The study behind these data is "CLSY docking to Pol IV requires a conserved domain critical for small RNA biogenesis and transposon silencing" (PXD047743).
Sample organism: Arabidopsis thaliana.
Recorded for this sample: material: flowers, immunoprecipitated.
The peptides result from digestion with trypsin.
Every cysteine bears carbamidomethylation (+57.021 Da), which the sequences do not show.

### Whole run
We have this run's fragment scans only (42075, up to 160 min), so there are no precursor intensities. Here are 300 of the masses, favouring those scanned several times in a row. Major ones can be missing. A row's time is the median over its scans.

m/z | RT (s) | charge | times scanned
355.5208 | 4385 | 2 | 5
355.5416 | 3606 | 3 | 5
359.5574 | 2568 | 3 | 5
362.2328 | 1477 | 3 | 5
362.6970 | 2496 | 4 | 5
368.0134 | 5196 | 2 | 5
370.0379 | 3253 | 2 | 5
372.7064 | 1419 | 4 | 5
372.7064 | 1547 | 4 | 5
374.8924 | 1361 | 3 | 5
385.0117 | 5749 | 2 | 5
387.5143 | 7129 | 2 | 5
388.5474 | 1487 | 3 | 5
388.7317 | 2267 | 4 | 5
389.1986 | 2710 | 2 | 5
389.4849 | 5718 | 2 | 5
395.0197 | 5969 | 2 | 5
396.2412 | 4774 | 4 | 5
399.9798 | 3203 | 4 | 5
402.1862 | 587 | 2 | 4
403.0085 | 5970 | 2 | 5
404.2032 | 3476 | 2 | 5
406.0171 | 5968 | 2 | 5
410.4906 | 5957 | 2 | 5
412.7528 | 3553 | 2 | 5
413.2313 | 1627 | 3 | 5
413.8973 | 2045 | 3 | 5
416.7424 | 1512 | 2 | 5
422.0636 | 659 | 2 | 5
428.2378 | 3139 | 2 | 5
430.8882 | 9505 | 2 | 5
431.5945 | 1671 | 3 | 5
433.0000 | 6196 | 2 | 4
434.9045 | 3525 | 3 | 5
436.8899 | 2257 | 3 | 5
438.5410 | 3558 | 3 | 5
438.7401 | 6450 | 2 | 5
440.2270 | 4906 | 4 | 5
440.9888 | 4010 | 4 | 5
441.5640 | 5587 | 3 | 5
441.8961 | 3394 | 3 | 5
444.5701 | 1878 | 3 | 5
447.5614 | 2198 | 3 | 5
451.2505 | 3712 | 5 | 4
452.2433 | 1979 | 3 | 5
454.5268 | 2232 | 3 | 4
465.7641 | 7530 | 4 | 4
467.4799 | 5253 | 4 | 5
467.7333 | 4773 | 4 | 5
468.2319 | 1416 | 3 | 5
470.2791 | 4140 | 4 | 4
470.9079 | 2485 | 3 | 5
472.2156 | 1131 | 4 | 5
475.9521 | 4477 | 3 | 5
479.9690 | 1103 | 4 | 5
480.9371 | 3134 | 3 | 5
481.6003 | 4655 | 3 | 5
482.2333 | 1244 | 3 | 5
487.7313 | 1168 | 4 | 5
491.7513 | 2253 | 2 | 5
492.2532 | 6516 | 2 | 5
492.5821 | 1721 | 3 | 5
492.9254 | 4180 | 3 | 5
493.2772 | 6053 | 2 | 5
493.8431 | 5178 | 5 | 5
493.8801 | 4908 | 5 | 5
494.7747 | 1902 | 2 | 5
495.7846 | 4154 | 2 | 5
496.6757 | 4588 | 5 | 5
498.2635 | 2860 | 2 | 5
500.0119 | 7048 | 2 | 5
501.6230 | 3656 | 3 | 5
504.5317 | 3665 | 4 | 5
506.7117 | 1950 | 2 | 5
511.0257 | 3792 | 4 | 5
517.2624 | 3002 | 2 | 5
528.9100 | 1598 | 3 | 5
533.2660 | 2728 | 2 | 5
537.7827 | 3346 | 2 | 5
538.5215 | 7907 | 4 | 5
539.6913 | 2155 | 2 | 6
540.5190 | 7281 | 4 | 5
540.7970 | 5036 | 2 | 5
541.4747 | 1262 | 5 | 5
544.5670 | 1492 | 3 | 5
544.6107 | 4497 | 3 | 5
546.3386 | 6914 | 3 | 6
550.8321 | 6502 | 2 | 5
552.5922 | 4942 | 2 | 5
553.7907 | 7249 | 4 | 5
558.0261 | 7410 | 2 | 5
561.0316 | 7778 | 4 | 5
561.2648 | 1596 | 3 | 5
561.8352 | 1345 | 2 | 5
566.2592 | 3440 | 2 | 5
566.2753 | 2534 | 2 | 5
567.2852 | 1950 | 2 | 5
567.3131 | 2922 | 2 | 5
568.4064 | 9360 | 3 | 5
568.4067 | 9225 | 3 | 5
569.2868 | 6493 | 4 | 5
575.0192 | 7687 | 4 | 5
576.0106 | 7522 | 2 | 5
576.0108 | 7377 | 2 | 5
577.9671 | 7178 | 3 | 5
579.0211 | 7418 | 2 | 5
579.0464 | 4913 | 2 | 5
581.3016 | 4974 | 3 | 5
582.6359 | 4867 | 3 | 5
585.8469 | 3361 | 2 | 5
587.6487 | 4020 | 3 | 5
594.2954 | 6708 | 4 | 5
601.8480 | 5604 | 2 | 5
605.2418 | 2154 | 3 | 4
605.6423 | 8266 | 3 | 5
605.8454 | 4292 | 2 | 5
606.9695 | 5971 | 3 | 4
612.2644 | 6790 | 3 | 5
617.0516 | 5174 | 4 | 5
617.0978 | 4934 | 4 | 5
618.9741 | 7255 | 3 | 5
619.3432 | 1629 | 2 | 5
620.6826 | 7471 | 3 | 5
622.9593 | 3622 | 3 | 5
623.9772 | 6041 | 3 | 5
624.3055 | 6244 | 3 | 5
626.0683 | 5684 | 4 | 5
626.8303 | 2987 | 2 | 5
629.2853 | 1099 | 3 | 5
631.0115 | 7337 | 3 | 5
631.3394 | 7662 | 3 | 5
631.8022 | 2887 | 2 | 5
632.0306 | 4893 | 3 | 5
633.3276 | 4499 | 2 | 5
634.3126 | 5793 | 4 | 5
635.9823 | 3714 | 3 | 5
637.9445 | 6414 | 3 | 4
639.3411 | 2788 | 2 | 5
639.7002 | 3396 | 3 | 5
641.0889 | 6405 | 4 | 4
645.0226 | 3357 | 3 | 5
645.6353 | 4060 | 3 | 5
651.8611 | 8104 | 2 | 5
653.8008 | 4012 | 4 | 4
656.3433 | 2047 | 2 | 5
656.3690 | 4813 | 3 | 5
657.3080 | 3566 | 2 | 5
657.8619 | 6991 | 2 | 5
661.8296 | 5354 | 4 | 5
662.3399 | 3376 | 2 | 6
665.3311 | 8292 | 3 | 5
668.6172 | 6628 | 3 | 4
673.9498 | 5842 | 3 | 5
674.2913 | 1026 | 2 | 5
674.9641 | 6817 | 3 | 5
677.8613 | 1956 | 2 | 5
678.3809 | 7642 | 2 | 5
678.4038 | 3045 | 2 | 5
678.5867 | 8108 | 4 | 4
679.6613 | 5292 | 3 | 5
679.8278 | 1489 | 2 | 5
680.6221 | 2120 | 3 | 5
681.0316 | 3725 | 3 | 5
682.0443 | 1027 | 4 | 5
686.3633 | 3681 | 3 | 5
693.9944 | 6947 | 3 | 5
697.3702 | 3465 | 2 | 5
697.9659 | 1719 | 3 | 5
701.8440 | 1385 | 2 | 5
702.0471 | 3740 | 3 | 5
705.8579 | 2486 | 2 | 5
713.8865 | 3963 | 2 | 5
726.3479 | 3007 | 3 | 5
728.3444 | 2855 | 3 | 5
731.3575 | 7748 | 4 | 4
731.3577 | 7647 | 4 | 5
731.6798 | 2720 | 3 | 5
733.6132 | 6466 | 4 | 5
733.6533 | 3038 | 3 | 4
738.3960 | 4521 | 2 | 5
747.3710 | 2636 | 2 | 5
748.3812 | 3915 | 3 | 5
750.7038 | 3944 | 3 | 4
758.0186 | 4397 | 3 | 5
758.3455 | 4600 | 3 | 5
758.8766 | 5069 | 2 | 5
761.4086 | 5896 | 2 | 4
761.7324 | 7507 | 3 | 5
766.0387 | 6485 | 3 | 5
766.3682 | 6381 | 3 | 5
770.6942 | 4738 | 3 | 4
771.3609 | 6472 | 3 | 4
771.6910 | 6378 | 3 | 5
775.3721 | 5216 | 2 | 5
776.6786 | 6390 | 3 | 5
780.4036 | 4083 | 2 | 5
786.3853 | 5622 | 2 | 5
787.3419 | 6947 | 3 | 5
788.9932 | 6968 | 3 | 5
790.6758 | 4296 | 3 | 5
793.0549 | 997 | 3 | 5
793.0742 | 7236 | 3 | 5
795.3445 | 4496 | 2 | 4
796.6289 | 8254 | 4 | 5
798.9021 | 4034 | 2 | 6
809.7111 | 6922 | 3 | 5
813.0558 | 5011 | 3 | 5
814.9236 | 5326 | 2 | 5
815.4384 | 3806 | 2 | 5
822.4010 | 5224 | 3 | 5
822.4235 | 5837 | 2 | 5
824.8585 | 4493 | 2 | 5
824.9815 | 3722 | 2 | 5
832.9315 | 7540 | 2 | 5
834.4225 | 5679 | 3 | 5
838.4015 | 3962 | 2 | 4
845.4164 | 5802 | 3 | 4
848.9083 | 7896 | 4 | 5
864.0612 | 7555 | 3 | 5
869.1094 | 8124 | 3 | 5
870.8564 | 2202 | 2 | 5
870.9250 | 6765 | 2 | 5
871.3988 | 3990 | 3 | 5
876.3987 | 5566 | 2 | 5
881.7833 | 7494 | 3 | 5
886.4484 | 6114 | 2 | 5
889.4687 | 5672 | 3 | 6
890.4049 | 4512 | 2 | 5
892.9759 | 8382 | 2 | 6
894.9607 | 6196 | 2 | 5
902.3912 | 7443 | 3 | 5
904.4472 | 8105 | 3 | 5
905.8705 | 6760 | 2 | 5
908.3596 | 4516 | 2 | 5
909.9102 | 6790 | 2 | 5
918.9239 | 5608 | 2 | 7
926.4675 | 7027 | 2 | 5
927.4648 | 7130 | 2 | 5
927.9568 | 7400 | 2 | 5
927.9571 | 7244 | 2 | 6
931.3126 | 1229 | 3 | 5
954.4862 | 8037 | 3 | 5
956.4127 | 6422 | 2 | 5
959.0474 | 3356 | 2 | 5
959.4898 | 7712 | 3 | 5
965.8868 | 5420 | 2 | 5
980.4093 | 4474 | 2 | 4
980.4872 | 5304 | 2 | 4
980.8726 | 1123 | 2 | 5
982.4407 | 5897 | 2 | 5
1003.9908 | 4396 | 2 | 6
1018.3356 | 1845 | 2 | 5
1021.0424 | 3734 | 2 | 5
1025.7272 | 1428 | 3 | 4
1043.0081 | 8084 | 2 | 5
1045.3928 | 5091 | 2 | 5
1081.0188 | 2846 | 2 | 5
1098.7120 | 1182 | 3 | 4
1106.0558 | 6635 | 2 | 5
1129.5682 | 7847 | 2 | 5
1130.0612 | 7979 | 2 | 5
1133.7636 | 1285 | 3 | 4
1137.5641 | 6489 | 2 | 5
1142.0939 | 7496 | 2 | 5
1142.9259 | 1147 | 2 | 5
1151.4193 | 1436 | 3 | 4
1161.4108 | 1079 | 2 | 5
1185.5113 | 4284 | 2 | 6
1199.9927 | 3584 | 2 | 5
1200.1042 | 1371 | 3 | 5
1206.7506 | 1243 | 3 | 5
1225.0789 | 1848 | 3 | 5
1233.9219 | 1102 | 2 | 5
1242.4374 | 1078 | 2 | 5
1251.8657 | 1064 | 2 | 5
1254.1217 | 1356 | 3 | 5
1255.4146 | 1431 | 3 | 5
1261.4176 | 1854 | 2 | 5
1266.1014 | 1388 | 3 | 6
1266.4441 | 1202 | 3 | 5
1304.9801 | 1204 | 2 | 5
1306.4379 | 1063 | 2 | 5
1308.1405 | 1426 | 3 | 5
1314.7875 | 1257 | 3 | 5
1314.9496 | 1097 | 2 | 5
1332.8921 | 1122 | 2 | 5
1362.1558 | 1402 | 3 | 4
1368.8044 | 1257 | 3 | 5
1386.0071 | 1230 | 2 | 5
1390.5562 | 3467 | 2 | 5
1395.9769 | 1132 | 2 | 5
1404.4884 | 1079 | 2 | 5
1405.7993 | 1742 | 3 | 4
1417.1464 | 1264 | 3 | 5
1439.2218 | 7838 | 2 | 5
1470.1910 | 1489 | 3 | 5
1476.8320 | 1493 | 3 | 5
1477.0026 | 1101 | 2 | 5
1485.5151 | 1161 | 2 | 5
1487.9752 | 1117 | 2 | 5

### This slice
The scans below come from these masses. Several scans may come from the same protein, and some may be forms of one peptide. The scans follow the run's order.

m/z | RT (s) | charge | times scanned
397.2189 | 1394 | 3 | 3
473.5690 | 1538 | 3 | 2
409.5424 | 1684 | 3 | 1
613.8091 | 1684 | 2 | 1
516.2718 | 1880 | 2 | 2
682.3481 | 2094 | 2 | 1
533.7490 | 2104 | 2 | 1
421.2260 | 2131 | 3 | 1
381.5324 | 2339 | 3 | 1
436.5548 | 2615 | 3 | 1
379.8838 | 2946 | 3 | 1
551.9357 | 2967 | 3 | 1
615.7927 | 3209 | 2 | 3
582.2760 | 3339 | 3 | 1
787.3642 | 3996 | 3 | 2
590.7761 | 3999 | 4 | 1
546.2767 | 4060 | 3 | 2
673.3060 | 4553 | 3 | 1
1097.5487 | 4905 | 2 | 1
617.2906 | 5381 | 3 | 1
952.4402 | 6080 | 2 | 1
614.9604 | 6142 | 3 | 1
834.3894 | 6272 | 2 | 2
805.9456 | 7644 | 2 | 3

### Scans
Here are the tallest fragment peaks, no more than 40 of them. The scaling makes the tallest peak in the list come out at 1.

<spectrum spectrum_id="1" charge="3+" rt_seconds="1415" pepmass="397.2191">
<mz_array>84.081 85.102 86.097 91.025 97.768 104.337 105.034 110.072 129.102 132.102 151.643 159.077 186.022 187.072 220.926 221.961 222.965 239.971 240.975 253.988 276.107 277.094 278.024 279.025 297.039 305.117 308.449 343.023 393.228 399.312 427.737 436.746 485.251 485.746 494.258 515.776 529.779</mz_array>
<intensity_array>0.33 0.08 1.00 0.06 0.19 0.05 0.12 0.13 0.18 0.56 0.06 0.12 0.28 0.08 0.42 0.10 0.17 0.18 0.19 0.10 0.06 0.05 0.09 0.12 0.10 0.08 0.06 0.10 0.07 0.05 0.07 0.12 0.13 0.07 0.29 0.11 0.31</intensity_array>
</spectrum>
Proposed sequence: unidentified

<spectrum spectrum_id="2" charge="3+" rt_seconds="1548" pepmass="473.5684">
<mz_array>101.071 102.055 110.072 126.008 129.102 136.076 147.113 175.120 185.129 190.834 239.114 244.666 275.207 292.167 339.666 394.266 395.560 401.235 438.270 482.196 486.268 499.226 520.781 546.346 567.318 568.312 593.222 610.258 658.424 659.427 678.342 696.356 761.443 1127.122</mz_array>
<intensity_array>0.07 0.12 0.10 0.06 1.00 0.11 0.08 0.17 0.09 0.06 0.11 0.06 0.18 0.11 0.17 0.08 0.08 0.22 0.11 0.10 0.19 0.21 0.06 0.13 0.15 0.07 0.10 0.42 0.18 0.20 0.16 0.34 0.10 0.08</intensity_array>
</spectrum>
Proposed sequence: THENQIEEYKK
ID confidence: confident, 99%
Annotated peaks: 101.071 = Imm-Q, 102.055 = Imm-E, 110.072 = Imm-H, 129.102 = y1-H2O+, 136.076 = Imm-Y, 147.113 = y1+, 239.114 = b2+, 275.207 = y2+, 438.270 = y3+, 482.196 = b4+, 567.318 = y4+, 610.258 = b5+, 678.342 = y5-H2O+, 696.356 = y5+

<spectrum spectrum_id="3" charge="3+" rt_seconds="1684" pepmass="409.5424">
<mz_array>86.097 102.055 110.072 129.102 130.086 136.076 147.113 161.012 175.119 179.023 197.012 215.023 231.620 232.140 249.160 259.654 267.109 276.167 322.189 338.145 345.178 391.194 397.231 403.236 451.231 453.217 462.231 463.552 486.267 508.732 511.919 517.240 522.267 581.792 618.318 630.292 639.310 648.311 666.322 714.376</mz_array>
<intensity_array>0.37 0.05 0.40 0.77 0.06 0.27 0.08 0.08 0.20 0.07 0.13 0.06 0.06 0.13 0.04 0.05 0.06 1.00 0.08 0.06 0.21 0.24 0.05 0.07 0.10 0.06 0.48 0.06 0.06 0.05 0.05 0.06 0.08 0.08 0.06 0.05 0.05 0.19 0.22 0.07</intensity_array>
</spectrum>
Proposed sequence: LAHEASGVADTR
ID confidence: confident, 99%
Annotated peaks: 86.097 = Imm-L/I, 102.055 = Imm-E, 110.072 = Imm-H, 175.119 = y1+, 231.620 = y4++, 267.109 = int HE, 276.167 = y2+, 322.189 = b3+, 338.145 = int AHE, 391.194 = y3+, 451.231 = b4+, 453.217 = y9++, 462.231 = y4+, 522.267 = b5+, 618.318 = y6+, 648.311 = b7-H2O+, 666.322 = b7+

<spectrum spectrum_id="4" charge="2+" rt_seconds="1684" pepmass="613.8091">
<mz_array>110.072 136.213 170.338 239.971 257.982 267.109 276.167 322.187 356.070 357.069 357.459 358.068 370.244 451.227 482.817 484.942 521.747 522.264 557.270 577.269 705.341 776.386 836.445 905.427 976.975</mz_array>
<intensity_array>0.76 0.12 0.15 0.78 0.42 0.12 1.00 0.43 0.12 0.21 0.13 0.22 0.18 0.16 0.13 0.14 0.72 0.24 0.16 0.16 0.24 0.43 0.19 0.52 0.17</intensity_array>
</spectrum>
The same neutral mass as scan 3, in a different charge state and at about the same time. The peaks in common include scan 3's b3+, b4+, b5+ and y2+.
Proposed sequence: LAHEASGVADTR
ID confidence: confident, 99%
Annotated peaks: 110.072 = Imm-H, 267.109 = int HE, 276.167 = y2+, 322.187 = b3+, 451.227 = b4+, 521.747 = y10++, 522.264 = b5+, 557.270 = y11++, 705.341 = y7+, 776.386 = y8+, 905.427 = y9+

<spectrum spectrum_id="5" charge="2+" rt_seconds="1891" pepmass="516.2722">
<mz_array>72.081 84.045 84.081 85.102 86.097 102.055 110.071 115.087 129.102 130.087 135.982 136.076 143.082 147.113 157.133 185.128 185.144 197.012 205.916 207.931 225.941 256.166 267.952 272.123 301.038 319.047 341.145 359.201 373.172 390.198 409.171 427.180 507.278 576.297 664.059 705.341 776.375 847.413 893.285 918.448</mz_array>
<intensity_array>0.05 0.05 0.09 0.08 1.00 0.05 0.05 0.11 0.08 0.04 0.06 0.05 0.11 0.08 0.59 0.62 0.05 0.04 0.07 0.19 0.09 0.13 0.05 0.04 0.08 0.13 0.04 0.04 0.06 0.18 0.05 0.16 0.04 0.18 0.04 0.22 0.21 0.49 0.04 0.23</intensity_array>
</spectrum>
Proposed sequence: LAAAESVNEK
ID confidence: confident, 99%
Annotated peaks: 72.081 = Imm-V, 84.045 = Imm-E-H2O, 84.081 = Imm-K-NH3, 86.097 = Imm-L/I, 102.055 = Imm-E, 115.087 = int AA-CO, 129.102 = y1-H2O+, 130.087 = y1-NH3+, 143.082 = int AA, 147.113 = y1+, 157.133 = a2+, 185.128 = b2+, 256.166 = b3+, 272.123 = int AAE, 373.172 = y3-NH3+, 390.198 = y3+, 576.297 = y5+, 705.341 = y6+, 776.375 = y7+, 847.413 = y8+, 918.448 = y9+

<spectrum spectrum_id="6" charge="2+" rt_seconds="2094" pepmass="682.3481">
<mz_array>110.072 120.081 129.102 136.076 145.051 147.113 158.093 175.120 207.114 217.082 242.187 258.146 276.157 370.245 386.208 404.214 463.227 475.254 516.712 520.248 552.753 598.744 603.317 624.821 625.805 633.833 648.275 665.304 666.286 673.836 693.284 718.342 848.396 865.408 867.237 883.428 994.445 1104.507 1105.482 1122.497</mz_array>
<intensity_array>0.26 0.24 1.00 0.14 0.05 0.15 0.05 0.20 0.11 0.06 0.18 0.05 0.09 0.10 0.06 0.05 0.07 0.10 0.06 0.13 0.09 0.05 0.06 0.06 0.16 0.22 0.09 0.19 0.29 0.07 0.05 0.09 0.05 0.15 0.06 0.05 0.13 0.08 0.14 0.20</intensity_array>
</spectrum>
Proposed sequence: LKQEFDQAQEK
ID confidence: confident, 99%
Annotated peaks: 120.081 = Imm-F, 129.102 = y1-H2O+, 147.113 = y1+, 242.187 = b2+, 258.146 = y2-H2O+, 276.157 = y2+, 370.245 = b3+, 386.208 = y3-H2O+, 404.214 = y3+, 475.254 = y4+, 552.753 = y9-H2O++, 603.317 = y5+, 625.805 = y10++, 673.836 = p-NH3++, 718.342 = y6+, 865.408 = y7+, 994.445 = y8+, 1104.507 = y9-H2O+, 1105.482 = y9-NH3+, 1122.497 = y9+

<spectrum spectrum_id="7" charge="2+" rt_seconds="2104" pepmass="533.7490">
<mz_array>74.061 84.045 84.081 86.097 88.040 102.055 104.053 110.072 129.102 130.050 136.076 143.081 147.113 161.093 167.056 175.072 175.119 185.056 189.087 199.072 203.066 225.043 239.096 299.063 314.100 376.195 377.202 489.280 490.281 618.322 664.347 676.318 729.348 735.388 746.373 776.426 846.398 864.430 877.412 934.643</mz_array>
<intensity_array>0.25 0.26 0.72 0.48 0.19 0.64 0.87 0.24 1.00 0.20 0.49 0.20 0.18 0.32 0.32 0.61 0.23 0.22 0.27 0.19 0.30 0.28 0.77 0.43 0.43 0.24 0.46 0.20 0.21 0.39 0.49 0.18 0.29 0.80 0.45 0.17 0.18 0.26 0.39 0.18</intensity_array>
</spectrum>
Proposed sequence: DSEASSLTEK
ID confidence: confident, 99%
Annotated peaks: 74.061 = Imm-T, 84.045 = Imm-E-H2O, 84.081 = Imm-K-NH3, 86.097 = Imm-L/I, 88.040 = a1+, 102.055 = Imm-E, 129.102 = y1-H2O+, 147.113 = y1+, 175.072 = a2+, 185.056 = b2-H2O+, 203.066 = b2+, 314.100 = b3-H2O+, 377.202 = y3+, 490.281 = y4+, 664.347 = y6+, 735.388 = y7+, 864.430 = y8+
Likely interfering peptide: STMQELNSR/2 at m/z 533.25, with 175.119 = y1+, 189.087 = b2+, 376.195 = y3+, 489.280 = y4+, 618.322 = y5+, 746.373 = y6+

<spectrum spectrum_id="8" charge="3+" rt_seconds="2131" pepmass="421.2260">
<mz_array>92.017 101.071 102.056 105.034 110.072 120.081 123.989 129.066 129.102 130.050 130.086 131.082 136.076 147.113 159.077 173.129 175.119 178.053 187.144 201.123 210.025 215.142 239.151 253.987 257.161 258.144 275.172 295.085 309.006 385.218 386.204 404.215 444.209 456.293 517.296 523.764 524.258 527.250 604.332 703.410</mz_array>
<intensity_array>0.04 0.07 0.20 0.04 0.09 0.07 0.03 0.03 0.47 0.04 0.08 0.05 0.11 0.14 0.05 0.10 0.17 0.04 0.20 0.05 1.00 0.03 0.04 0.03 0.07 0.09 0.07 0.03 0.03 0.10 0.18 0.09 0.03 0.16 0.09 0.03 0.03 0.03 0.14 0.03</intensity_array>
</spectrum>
Proposed sequence: LKSAEESLEQK
ID confidence: confident, 98%
Annotated peaks: 101.071 = Imm-Q, 102.056 = Imm-E, 129.102 = y1-H2O+, 130.086 = y1-NH3+, 147.113 = y1+, 257.161 = y2-H2O+, 258.144 = y2-NH3+, 275.172 = y2+, 386.204 = y3-H2O+, 404.215 = y3+, 517.296 = y4+, 604.332 = y5+

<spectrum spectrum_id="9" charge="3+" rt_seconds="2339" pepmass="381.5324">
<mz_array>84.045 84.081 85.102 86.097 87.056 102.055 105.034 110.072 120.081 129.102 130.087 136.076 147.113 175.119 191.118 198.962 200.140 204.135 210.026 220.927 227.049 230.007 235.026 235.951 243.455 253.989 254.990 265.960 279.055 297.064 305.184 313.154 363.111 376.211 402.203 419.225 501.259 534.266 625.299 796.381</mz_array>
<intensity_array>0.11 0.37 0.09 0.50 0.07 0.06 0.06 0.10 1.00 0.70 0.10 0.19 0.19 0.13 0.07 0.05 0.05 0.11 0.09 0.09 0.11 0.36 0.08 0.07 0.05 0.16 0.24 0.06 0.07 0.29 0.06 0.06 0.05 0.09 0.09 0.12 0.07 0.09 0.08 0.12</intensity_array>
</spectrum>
Proposed sequence: FAKYDVNTGK
ID confidence: confident, 99%
Annotated peaks: 84.081 = Imm-K-NH3, 87.056 = Imm-N, 120.081 = Imm-F, 129.102 = y1-H2O+, 130.087 = y1-NH3+, 136.076 = Imm-Y, 147.113 = y1+, 191.118 = a2+, 204.135 = y2+, 305.184 = y3+, 313.154 = b5++, 402.203 = y4-NH3+, 419.225 = y4+, 625.299 = b5+, 796.381 = y7+

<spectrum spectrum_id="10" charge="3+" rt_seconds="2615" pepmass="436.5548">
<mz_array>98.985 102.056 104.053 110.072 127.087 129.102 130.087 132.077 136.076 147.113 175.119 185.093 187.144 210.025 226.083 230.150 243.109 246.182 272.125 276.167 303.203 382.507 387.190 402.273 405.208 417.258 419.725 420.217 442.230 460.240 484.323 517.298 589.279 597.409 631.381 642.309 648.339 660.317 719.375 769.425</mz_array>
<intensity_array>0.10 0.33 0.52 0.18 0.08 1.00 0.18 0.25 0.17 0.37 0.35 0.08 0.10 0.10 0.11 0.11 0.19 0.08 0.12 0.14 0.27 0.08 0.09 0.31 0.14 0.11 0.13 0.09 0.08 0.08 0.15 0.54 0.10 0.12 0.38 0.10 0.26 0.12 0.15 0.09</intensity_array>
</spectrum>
Proposed sequence: TKETEAMDVGVK
ID confidence: confident, 99%
Annotated peaks: 102.056 = Imm-E, 104.053 = Imm-M, 129.102 = y1-H2O+, 130.087 = y1-NH3+, 147.113 = y1+, 230.150 = b2+, 246.182 = y2+, 272.125 = int DVG, 303.203 = y3+, 402.273 = y4+, 442.230 = b4-H2O+, 460.240 = b4+, 517.298 = y5+, 589.279 = b5+, 642.309 = b6-H2O+, 648.339 = y6+, 660.317 = b6+, 719.375 = y7+

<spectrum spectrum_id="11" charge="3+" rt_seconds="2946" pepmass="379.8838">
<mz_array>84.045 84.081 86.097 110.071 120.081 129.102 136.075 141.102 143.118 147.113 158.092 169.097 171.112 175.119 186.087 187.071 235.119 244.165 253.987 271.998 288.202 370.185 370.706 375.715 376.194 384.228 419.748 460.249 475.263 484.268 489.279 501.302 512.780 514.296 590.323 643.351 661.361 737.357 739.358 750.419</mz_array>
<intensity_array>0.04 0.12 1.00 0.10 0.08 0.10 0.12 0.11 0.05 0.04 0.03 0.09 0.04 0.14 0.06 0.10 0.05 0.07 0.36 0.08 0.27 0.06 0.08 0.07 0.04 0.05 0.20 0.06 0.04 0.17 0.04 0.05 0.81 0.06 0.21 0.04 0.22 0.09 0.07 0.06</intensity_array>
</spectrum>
Proposed sequence: LGEAPRPELR
ID confidence: confident, 99%
Annotated peaks: 84.045 = Imm-E-H2O, 86.097 = Imm-L/I, 141.102 = int AP-CO, 143.118 = a2+, 158.092 = y1-NH3+, 169.097 = int AP, 171.112 = b2+, 175.119 = y1+, 187.071 = int GE, 288.202 = y2+, 375.715 = y6-NH3++, 384.228 = y6++, 419.748 = y7++, 475.263 = y8-H2O++, 484.268 = y8++, 512.780 = y9++, 514.296 = y4+, 750.419 = y6-NH3+

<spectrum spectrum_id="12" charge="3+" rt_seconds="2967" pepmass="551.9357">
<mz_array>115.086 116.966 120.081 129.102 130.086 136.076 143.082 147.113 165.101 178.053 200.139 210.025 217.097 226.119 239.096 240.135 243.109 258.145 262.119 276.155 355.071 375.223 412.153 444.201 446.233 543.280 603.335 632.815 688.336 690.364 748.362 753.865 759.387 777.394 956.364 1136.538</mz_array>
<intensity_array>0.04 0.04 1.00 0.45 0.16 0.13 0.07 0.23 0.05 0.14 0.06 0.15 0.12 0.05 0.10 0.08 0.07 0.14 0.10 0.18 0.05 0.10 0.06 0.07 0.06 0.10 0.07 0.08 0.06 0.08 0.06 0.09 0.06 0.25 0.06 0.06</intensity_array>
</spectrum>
Proposed sequence: FNQKETESSDLVEK
ID confidence: confident, 99%
Annotated peaks: 120.081 = Imm-F, 129.102 = y1-H2O+, 130.086 = y1-NH3+, 147.113 = y1+, 243.109 = int NQ, 258.145 = y2-H2O+, 262.119 = b2+, 276.155 = y2+, 375.223 = y3+, 603.335 = y5+, 632.815 = y11++, 688.336 = y12-NH3++, 690.364 = y6+, 748.362 = b6+, 753.865 = y13++, 759.387 = y7-H2O+, 777.394 = y7+, 1136.538 = y10+

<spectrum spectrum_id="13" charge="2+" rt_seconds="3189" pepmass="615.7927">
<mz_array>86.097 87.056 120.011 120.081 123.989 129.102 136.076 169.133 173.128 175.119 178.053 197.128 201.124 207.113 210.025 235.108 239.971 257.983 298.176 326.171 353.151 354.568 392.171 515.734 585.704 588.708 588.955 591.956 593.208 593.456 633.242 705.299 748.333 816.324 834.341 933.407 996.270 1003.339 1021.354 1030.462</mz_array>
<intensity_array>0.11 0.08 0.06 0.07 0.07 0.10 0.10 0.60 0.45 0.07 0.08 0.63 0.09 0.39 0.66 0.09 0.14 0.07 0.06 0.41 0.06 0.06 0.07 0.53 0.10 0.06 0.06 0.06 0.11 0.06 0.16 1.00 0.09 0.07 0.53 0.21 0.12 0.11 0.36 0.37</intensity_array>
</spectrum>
Proposed sequence: SIPVEPSECGR
ID confidence: confident, 99%
Annotated peaks: 86.097 = Imm-L/I, 169.133 = int PV-CO, 173.128 = a2+, 175.119 = y1+, 197.128 = int PV, 201.124 = b2+, 298.176 = b3+, 326.171 = int PVE, 353.151 = y6++, 392.171 = y3+, 515.734 = y9++, 705.299 = y6+, 816.324 = y7-H2O+, 834.341 = y7+, 933.407 = y8+, 1030.462 = y9+

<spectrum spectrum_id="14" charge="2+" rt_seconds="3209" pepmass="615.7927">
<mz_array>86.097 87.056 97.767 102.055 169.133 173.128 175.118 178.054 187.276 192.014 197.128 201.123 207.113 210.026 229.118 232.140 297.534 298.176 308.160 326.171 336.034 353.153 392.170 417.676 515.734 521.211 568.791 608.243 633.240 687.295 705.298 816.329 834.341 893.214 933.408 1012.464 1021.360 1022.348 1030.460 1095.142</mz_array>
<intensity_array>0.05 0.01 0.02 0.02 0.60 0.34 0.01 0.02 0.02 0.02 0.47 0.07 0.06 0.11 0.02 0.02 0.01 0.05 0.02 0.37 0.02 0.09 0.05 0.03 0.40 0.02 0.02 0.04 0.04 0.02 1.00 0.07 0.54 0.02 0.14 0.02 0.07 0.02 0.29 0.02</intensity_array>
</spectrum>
The same precursor as scan 13 and at about the same time. Recurring here: that scan's y1+, y3+, y6+, y6++, y7+, y8+, y9+ and y9++.
Proposed sequence: SIPVEPSECGR
ID confidence: confident, 99%
Annotated peaks: 86.097 = Imm-L/I, 102.055 = Imm-E, 169.133 = int PV-CO, 173.128 = a2+, 175.118 = y1+, 197.128 = int PV, 201.123 = b2+, 229.118 = int VE, 232.140 = y2+, 298.176 = b3+, 308.160 = int PVE-H2O, 326.171 = int PVE, 353.153 = y6++, 392.170 = y3+, 417.676 = y7++, 515.734 = y9++, 521.211 = y4+, 608.243 = y5+, 705.298 = y6+, 816.329 = y7-H2O+, 834.341 = y7+, 933.408 = y8+, 1030.460 = y9+

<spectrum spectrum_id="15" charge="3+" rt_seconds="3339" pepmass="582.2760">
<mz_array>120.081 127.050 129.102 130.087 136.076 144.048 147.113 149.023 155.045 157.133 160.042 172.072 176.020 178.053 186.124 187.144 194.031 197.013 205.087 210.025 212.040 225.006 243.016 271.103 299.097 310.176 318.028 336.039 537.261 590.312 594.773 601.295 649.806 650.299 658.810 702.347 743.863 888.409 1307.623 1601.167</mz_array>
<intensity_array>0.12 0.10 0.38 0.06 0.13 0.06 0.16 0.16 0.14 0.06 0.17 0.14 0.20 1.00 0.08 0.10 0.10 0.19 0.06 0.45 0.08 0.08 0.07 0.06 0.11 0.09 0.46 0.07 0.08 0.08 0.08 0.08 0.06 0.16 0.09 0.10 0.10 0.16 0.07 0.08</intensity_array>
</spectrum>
Proposed sequence: GNSGLQDGKGETGSFYK
ID confidence: confident, 99%
Annotated peaks: 120.081 = Imm-F, 129.102 = y1-H2O+, 130.087 = y1-NH3+, 136.076 = Imm-Y, 147.113 = y1+, 155.045 = b2-NH3+, 172.072 = b2+, 299.097 = b4-NH3+, 310.176 = y2+, 537.261 = y10++, 594.773 = y11++, 601.295 = y5+, 649.806 = y12-H2O++, 650.299 = y12-NH3++, 658.810 = y12++, 702.347 = y6+, 743.863 = y14++, 888.409 = y8+

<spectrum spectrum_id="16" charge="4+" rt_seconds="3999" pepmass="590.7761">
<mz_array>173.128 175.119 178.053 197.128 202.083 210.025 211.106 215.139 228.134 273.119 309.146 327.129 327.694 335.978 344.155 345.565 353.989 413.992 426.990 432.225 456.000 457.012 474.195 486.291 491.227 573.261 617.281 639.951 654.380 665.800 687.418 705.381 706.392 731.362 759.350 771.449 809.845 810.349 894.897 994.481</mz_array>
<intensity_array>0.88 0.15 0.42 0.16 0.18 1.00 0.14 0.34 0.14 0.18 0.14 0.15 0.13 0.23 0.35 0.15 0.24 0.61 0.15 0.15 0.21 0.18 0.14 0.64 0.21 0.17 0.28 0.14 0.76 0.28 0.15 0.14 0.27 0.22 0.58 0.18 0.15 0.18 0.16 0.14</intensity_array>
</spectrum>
Proposed sequence: SIELEGLCQSSQSKHEDAEGR
ID confidence: fairly confident, 90%
Annotated peaks: 173.128 = a2+, 175.119 = y1+, 344.155 = y3-NH3+, 639.951 = y17+++, 665.800 = y12++, 809.845 = y14++, 810.349 = y14++ isotope, 894.897 = y16++

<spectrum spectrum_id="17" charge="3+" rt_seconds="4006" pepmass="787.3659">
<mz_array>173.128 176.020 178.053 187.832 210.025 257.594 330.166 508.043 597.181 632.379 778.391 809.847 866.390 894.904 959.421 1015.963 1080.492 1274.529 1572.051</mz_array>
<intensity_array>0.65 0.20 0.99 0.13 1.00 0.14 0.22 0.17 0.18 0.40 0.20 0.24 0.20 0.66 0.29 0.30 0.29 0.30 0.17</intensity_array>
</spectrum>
Proposed sequence: SIELEGLCQSSQSKHEDAEGR
ID confidence: fairly confident, 90%
Annotated peaks: 173.128 = a2+, 330.166 = b3+, 809.847 = y14++, 866.390 = y15++, 894.904 = y16++, 959.421 = y17++, 1015.963 = y18++, 1080.492 = y19++

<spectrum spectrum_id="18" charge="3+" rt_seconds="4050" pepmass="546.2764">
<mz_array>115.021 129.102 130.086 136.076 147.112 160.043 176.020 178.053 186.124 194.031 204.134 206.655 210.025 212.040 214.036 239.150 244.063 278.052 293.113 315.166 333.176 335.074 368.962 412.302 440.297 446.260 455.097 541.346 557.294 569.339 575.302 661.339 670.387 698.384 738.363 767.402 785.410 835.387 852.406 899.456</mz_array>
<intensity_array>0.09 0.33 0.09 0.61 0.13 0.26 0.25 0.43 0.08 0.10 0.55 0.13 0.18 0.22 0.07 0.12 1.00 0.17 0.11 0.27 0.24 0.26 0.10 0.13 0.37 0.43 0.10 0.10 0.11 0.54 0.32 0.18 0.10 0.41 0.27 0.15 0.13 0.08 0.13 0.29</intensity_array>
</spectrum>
Proposed sequence: VRALEESNYELEGK
ID confidence: confident, 99%
Annotated peaks: 129.102 = y1-H2O+, 130.086 = y1-NH3+, 136.076 = Imm-Y, 147.112 = y1+, 186.124 = y2-H2O+, 204.134 = y2+, 239.150 = b2-NH3+, 293.113 = int YE, 315.166 = y3-H2O+, 333.176 = y3+, 412.302 = a4+, 440.297 = b4+, 446.260 = y4+, 541.346 = a5+, 557.294 = y5-H2O+, 569.339 = b5+, 575.302 = y5+, 670.387 = a6+, 698.384 = b6+, 738.363 = y6+, 767.402 = b7-H2O+, 785.410 = b7+, 835.387 = y7-NH3+, 852.406 = y7+, 899.456 = b8+

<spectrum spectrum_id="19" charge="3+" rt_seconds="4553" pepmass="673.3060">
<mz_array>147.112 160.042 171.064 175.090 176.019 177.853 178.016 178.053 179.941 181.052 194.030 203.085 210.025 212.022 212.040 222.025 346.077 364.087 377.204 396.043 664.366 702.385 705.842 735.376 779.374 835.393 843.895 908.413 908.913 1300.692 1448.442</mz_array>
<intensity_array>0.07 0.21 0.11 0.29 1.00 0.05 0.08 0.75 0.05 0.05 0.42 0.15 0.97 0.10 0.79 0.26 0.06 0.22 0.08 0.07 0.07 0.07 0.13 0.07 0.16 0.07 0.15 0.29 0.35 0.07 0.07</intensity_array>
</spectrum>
Proposed sequence: AMEEFTSRDSEASSLTEK
ID confidence: fairly confident, 90%
Annotated peaks: 147.112 = y1+, 175.090 = a2+, 203.085 = b2+, 377.204 = y3+, 705.842 = y13++, 779.374 = y14++, 835.393 = y15-NH3++, 843.895 = y15++, 908.413 = y16++, 908.913 = y16++ isotope

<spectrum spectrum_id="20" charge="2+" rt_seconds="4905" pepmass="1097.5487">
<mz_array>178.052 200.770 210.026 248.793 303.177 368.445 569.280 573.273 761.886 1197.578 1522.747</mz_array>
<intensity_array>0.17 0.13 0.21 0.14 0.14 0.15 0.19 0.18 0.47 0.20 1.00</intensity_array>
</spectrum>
Proposed sequence: VVDAMGVPIDGKGALSDHEQR
ID confidence: fairly confident, 90%
Annotated peaks: 303.177 = y2+, 569.280 = y4+, 573.273 = b6+, 761.886 = y14++, 1197.578 = y11+, 1522.747 = y14+

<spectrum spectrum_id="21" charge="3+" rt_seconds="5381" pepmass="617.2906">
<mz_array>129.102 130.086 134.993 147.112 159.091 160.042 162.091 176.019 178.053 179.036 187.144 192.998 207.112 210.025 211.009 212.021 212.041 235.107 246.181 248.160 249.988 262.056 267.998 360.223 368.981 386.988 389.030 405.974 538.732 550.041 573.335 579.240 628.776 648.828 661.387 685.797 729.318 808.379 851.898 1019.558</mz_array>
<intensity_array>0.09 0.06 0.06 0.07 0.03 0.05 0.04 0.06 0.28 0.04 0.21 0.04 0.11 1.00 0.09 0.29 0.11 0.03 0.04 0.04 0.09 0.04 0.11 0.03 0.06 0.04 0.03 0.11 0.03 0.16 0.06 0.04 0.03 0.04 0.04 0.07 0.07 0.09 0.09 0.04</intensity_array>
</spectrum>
Proposed sequence: FSGFDNRHDEWVNVK
ID confidence: confident, 99%
Annotated peaks: 129.102 = y1-H2O+, 130.086 = y1-NH3+, 147.112 = y1+, 159.091 = Imm-W, 207.112 = a2+, 235.107 = b2+, 246.181 = y2+, 360.223 = y3+, 538.732 = b9++, 648.828 = y10++, 808.379 = y13++, 851.898 = y14++

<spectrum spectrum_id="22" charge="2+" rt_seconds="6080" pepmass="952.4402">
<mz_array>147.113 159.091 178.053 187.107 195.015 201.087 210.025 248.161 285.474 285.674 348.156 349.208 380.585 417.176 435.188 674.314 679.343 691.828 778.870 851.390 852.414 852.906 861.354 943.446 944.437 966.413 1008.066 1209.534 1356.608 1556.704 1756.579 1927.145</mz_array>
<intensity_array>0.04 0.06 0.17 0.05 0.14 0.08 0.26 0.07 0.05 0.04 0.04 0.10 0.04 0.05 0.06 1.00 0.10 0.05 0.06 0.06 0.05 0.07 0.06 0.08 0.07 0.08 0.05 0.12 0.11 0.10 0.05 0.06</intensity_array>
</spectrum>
Proposed sequence: EAFSLFDKDGDGCITTK
ID confidence: confident, 99%
Annotated peaks: 147.113 = y1+, 201.087 = b2+, 248.161 = y2+, 348.156 = b3+, 349.208 = y3+, 417.176 = b4-H2O+, 435.188 = b4+, 679.343 = y6+, 778.870 = y14++, 851.390 = y8+, 943.446 = p-H2O++, 966.413 = y9+, 1209.534 = y11+, 1356.608 = y12+, 1556.704 = y14+

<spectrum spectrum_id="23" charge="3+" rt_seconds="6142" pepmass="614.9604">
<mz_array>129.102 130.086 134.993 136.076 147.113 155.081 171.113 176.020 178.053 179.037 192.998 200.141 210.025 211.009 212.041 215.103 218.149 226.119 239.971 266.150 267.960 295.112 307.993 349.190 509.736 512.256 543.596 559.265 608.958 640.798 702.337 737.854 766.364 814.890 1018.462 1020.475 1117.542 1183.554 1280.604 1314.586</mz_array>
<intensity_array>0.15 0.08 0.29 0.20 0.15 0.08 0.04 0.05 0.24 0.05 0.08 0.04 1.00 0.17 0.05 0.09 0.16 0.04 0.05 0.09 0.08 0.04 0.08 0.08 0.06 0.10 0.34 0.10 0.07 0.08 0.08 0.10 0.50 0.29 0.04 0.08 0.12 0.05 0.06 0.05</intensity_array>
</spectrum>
Proposed sequence: [Acetyl]-ATPGASSARDEFVYMAK
ID confidence: confident, 99%
Annotated peaks: 129.102 = y1-H2O+, 130.086 = y1-NH3+, 136.076 = Imm-Y, 147.113 = y1+, 200.141 = y2-H2O+, 215.103 = b2+, 218.149 = y2+, 226.119 = int PGA, 349.190 = y3+, 512.256 = y4+, 543.596 = y15+++, 608.958 = p-H2O+++, 702.337 = y12++, 737.854 = y13++, 766.364 = y14++, 814.890 = y15++, 1314.586 = b13-NH3+

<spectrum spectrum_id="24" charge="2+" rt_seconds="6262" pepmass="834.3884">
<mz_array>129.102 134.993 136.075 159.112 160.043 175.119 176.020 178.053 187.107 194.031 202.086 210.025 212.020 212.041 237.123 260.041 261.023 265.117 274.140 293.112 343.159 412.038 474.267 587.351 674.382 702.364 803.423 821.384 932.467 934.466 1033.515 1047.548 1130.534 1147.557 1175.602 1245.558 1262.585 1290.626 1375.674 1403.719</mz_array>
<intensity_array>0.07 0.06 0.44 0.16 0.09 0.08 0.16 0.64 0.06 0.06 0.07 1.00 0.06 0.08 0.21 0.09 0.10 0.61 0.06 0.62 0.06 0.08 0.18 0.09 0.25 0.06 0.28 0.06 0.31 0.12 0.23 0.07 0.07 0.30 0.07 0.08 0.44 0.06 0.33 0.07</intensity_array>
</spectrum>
Proposed sequence: YELDNTEESLGLER
ID confidence: confident, 99%
Annotated peaks: 136.075 = Imm-Y, 175.119 = y1+, 265.117 = a2+, 293.112 = b2+, 343.159 = int LDN, 474.267 = y4+, 587.351 = y5+, 674.382 = y6+, 803.423 = y7+, 932.467 = y8+, 1033.515 = y9+, 1130.534 = y10-NH3+, 1147.557 = y10+, 1245.558 = y11-NH3+, 1262.585 = y11+, 1375.674 = y12+

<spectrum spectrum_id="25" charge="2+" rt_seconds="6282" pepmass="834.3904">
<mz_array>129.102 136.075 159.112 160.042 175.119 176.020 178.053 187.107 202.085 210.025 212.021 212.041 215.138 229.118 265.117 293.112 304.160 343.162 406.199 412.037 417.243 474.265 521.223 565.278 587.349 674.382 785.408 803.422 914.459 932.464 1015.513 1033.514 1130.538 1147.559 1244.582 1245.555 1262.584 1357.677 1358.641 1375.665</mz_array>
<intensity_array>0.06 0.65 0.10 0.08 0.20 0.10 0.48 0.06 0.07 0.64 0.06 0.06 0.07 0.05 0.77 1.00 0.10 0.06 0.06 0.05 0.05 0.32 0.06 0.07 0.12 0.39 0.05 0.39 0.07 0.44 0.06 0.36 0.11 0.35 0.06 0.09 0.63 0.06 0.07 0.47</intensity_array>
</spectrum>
Same precursor as scan 24 and at about the same time. The peaks in common include scan 24's y5+, y6+, y7+, y8+, y9+, y10+, y11+ and y12+.
Proposed sequence: YELDNTEESLGLER
ID confidence: confident, 99%
Annotated peaks: 136.075 = Imm-Y, 175.119 = y1+, 229.118 = int LD, 265.117 = a2+, 293.112 = b2+, 304.160 = y2+, 343.162 = int LDN, 406.199 = b3+, 417.243 = y3+, 474.265 = y4+, 521.223 = b4+, 565.278 = y10-H2O++, 587.349 = y5+, 674.382 = y6+, 785.408 = y7-H2O+, 803.422 = y7+, 914.459 = y8-H2O+, 932.464 = y8+, 1033.514 = y9+, 1130.538 = y10-NH3+, 1147.559 = y10+, 1244.582 = y11-H2O+, 1245.555 = y11-NH3+, 1262.584 = y11+, 1358.641 = y12-NH3+, 1375.665 = y12+

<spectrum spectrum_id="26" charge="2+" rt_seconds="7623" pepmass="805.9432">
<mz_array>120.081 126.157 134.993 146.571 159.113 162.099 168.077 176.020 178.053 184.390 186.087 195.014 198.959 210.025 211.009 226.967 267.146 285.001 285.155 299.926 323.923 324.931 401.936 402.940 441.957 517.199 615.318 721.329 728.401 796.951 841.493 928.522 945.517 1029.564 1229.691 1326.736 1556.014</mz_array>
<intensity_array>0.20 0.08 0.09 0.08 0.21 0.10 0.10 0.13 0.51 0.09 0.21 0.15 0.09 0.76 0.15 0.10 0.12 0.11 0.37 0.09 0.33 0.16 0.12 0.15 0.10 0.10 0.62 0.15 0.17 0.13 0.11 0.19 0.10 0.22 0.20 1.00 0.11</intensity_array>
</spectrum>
Proposed sequence: QGVPSLTSLLPGAGASR
ID confidence: confident, 99%
Annotated peaks: 168.077 = b2-H2O+, 186.087 = b2+, 267.146 = b3-H2O+, 285.155 = b3+, 615.318 = y7+, 728.401 = y8+, 796.951 = p-H2O++, 841.493 = y9+, 928.522 = y10+, 1029.564 = y11+, 1229.691 = y13+, 1326.736 = y14+

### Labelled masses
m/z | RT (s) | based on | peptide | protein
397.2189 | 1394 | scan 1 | unlabelled | -
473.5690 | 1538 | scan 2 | THENQIEEYKK | WIT1/2 N-terminal helical bundle domain-containing protein (A0A178VW20)
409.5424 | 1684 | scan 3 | LAHEASGVADTR | WIT1/2 N-terminal helical bundle domain-containing protein (A0A178VW20)
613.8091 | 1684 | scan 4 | LAHEASGVADTR | WIT1/2 N-terminal helical bundle domain-containing protein (A0A178VW20)
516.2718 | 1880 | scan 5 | LAAAESVNEK | WIT1/2 N-terminal helical bundle domain-containing protein (A0A178VW20)
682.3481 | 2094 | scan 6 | LKQEFDQAQEK | WIT1/2 N-terminal helical bundle domain-containing protein (A0A178VW20)
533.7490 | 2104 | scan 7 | DSEASSLTEK | WIT1/2 N-terminal helical bundle domain-containing protein (A0A178VW20)
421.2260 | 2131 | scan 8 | LKSAEESLEQK | WIT1/2 N-terminal helical bundle domain-containing protein (A0A178VW20)
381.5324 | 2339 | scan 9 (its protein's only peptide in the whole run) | FAKYDVNTGK | Rubredoxin family protein (A0A5S9Y595) (rests on one peptide)
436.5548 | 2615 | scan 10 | TKETEAMDVGVK | WIT1/2 N-terminal helical bundle domain-containing protein (A0A178VW20)
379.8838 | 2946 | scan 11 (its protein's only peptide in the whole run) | LGEAPRPELR | At5g44480 (or a close relative) (rests on one peptide)
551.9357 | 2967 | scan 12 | FNQKETESSDLVEK | WIT1/2 N-terminal helical bundle domain-containing protein (A0A178VW20)
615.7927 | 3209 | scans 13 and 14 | SIPVEPSECGR | SHH1
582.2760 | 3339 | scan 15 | GNSGLQDGKGETGSFYK | KOR
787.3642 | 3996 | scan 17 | SIELEGLCQSSQSKHEDAEGR | WIT1/2 N-terminal helical bundle domain-containing protein (A0A178VW20)
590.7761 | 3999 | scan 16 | SIELEGLCQSSQSKHEDAEGR | WIT1/2 N-terminal helical bundle domain-containing protein (A0A178VW20)
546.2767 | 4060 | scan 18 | VRALEESNYELEGK | KRT10 of Homo sapiens (or a close relative), a contaminant
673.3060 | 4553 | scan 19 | AMEEFTSRDSEASSLTEK | WIT1/2 N-terminal helical bundle domain-containing protein (A0A178VW20)
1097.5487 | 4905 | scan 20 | VVDAMGVPIDGKGALSDHEQR | ATPA
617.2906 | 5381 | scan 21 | FSGFDNRHDEWVNVK | SHH1
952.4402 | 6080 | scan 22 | EAFSLFDKDGDGCITTK | CAM1 (or a close relative)
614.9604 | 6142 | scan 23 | [Acetyl]-ATPGASSARDEFVYMAK | GRF1
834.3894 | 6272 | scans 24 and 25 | YELDNTEESLGLER | SHH1
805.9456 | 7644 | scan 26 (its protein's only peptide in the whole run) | QGVPSLTSLLPGAGASR | hypothetical protein (A0A7G2EBP1) (rests on one peptide)

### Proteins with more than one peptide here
- Scans 2, 3, 4, 5, 6, 7, 8, 10, 12, 16, 17 and 19: 10 peptides of WIT1/2 N-terminal helical bundle domain-containing protein (AXX17_At2g28560, A0A178VW20). These scans cover residues 608-628, 769-779, 811-828, 864-884, 934-947, 950-972 and 1253-1264 of its 1333 residues.
- Scans 13, 14, 21, 24 and 25: 3 peptides of Protein SAWADEE HOMEODOMAIN HOMOLOG 1 (SHH1, Q9XI47). These scans cover residues 162-176, 183-193 and 238-251 of its 258 residues.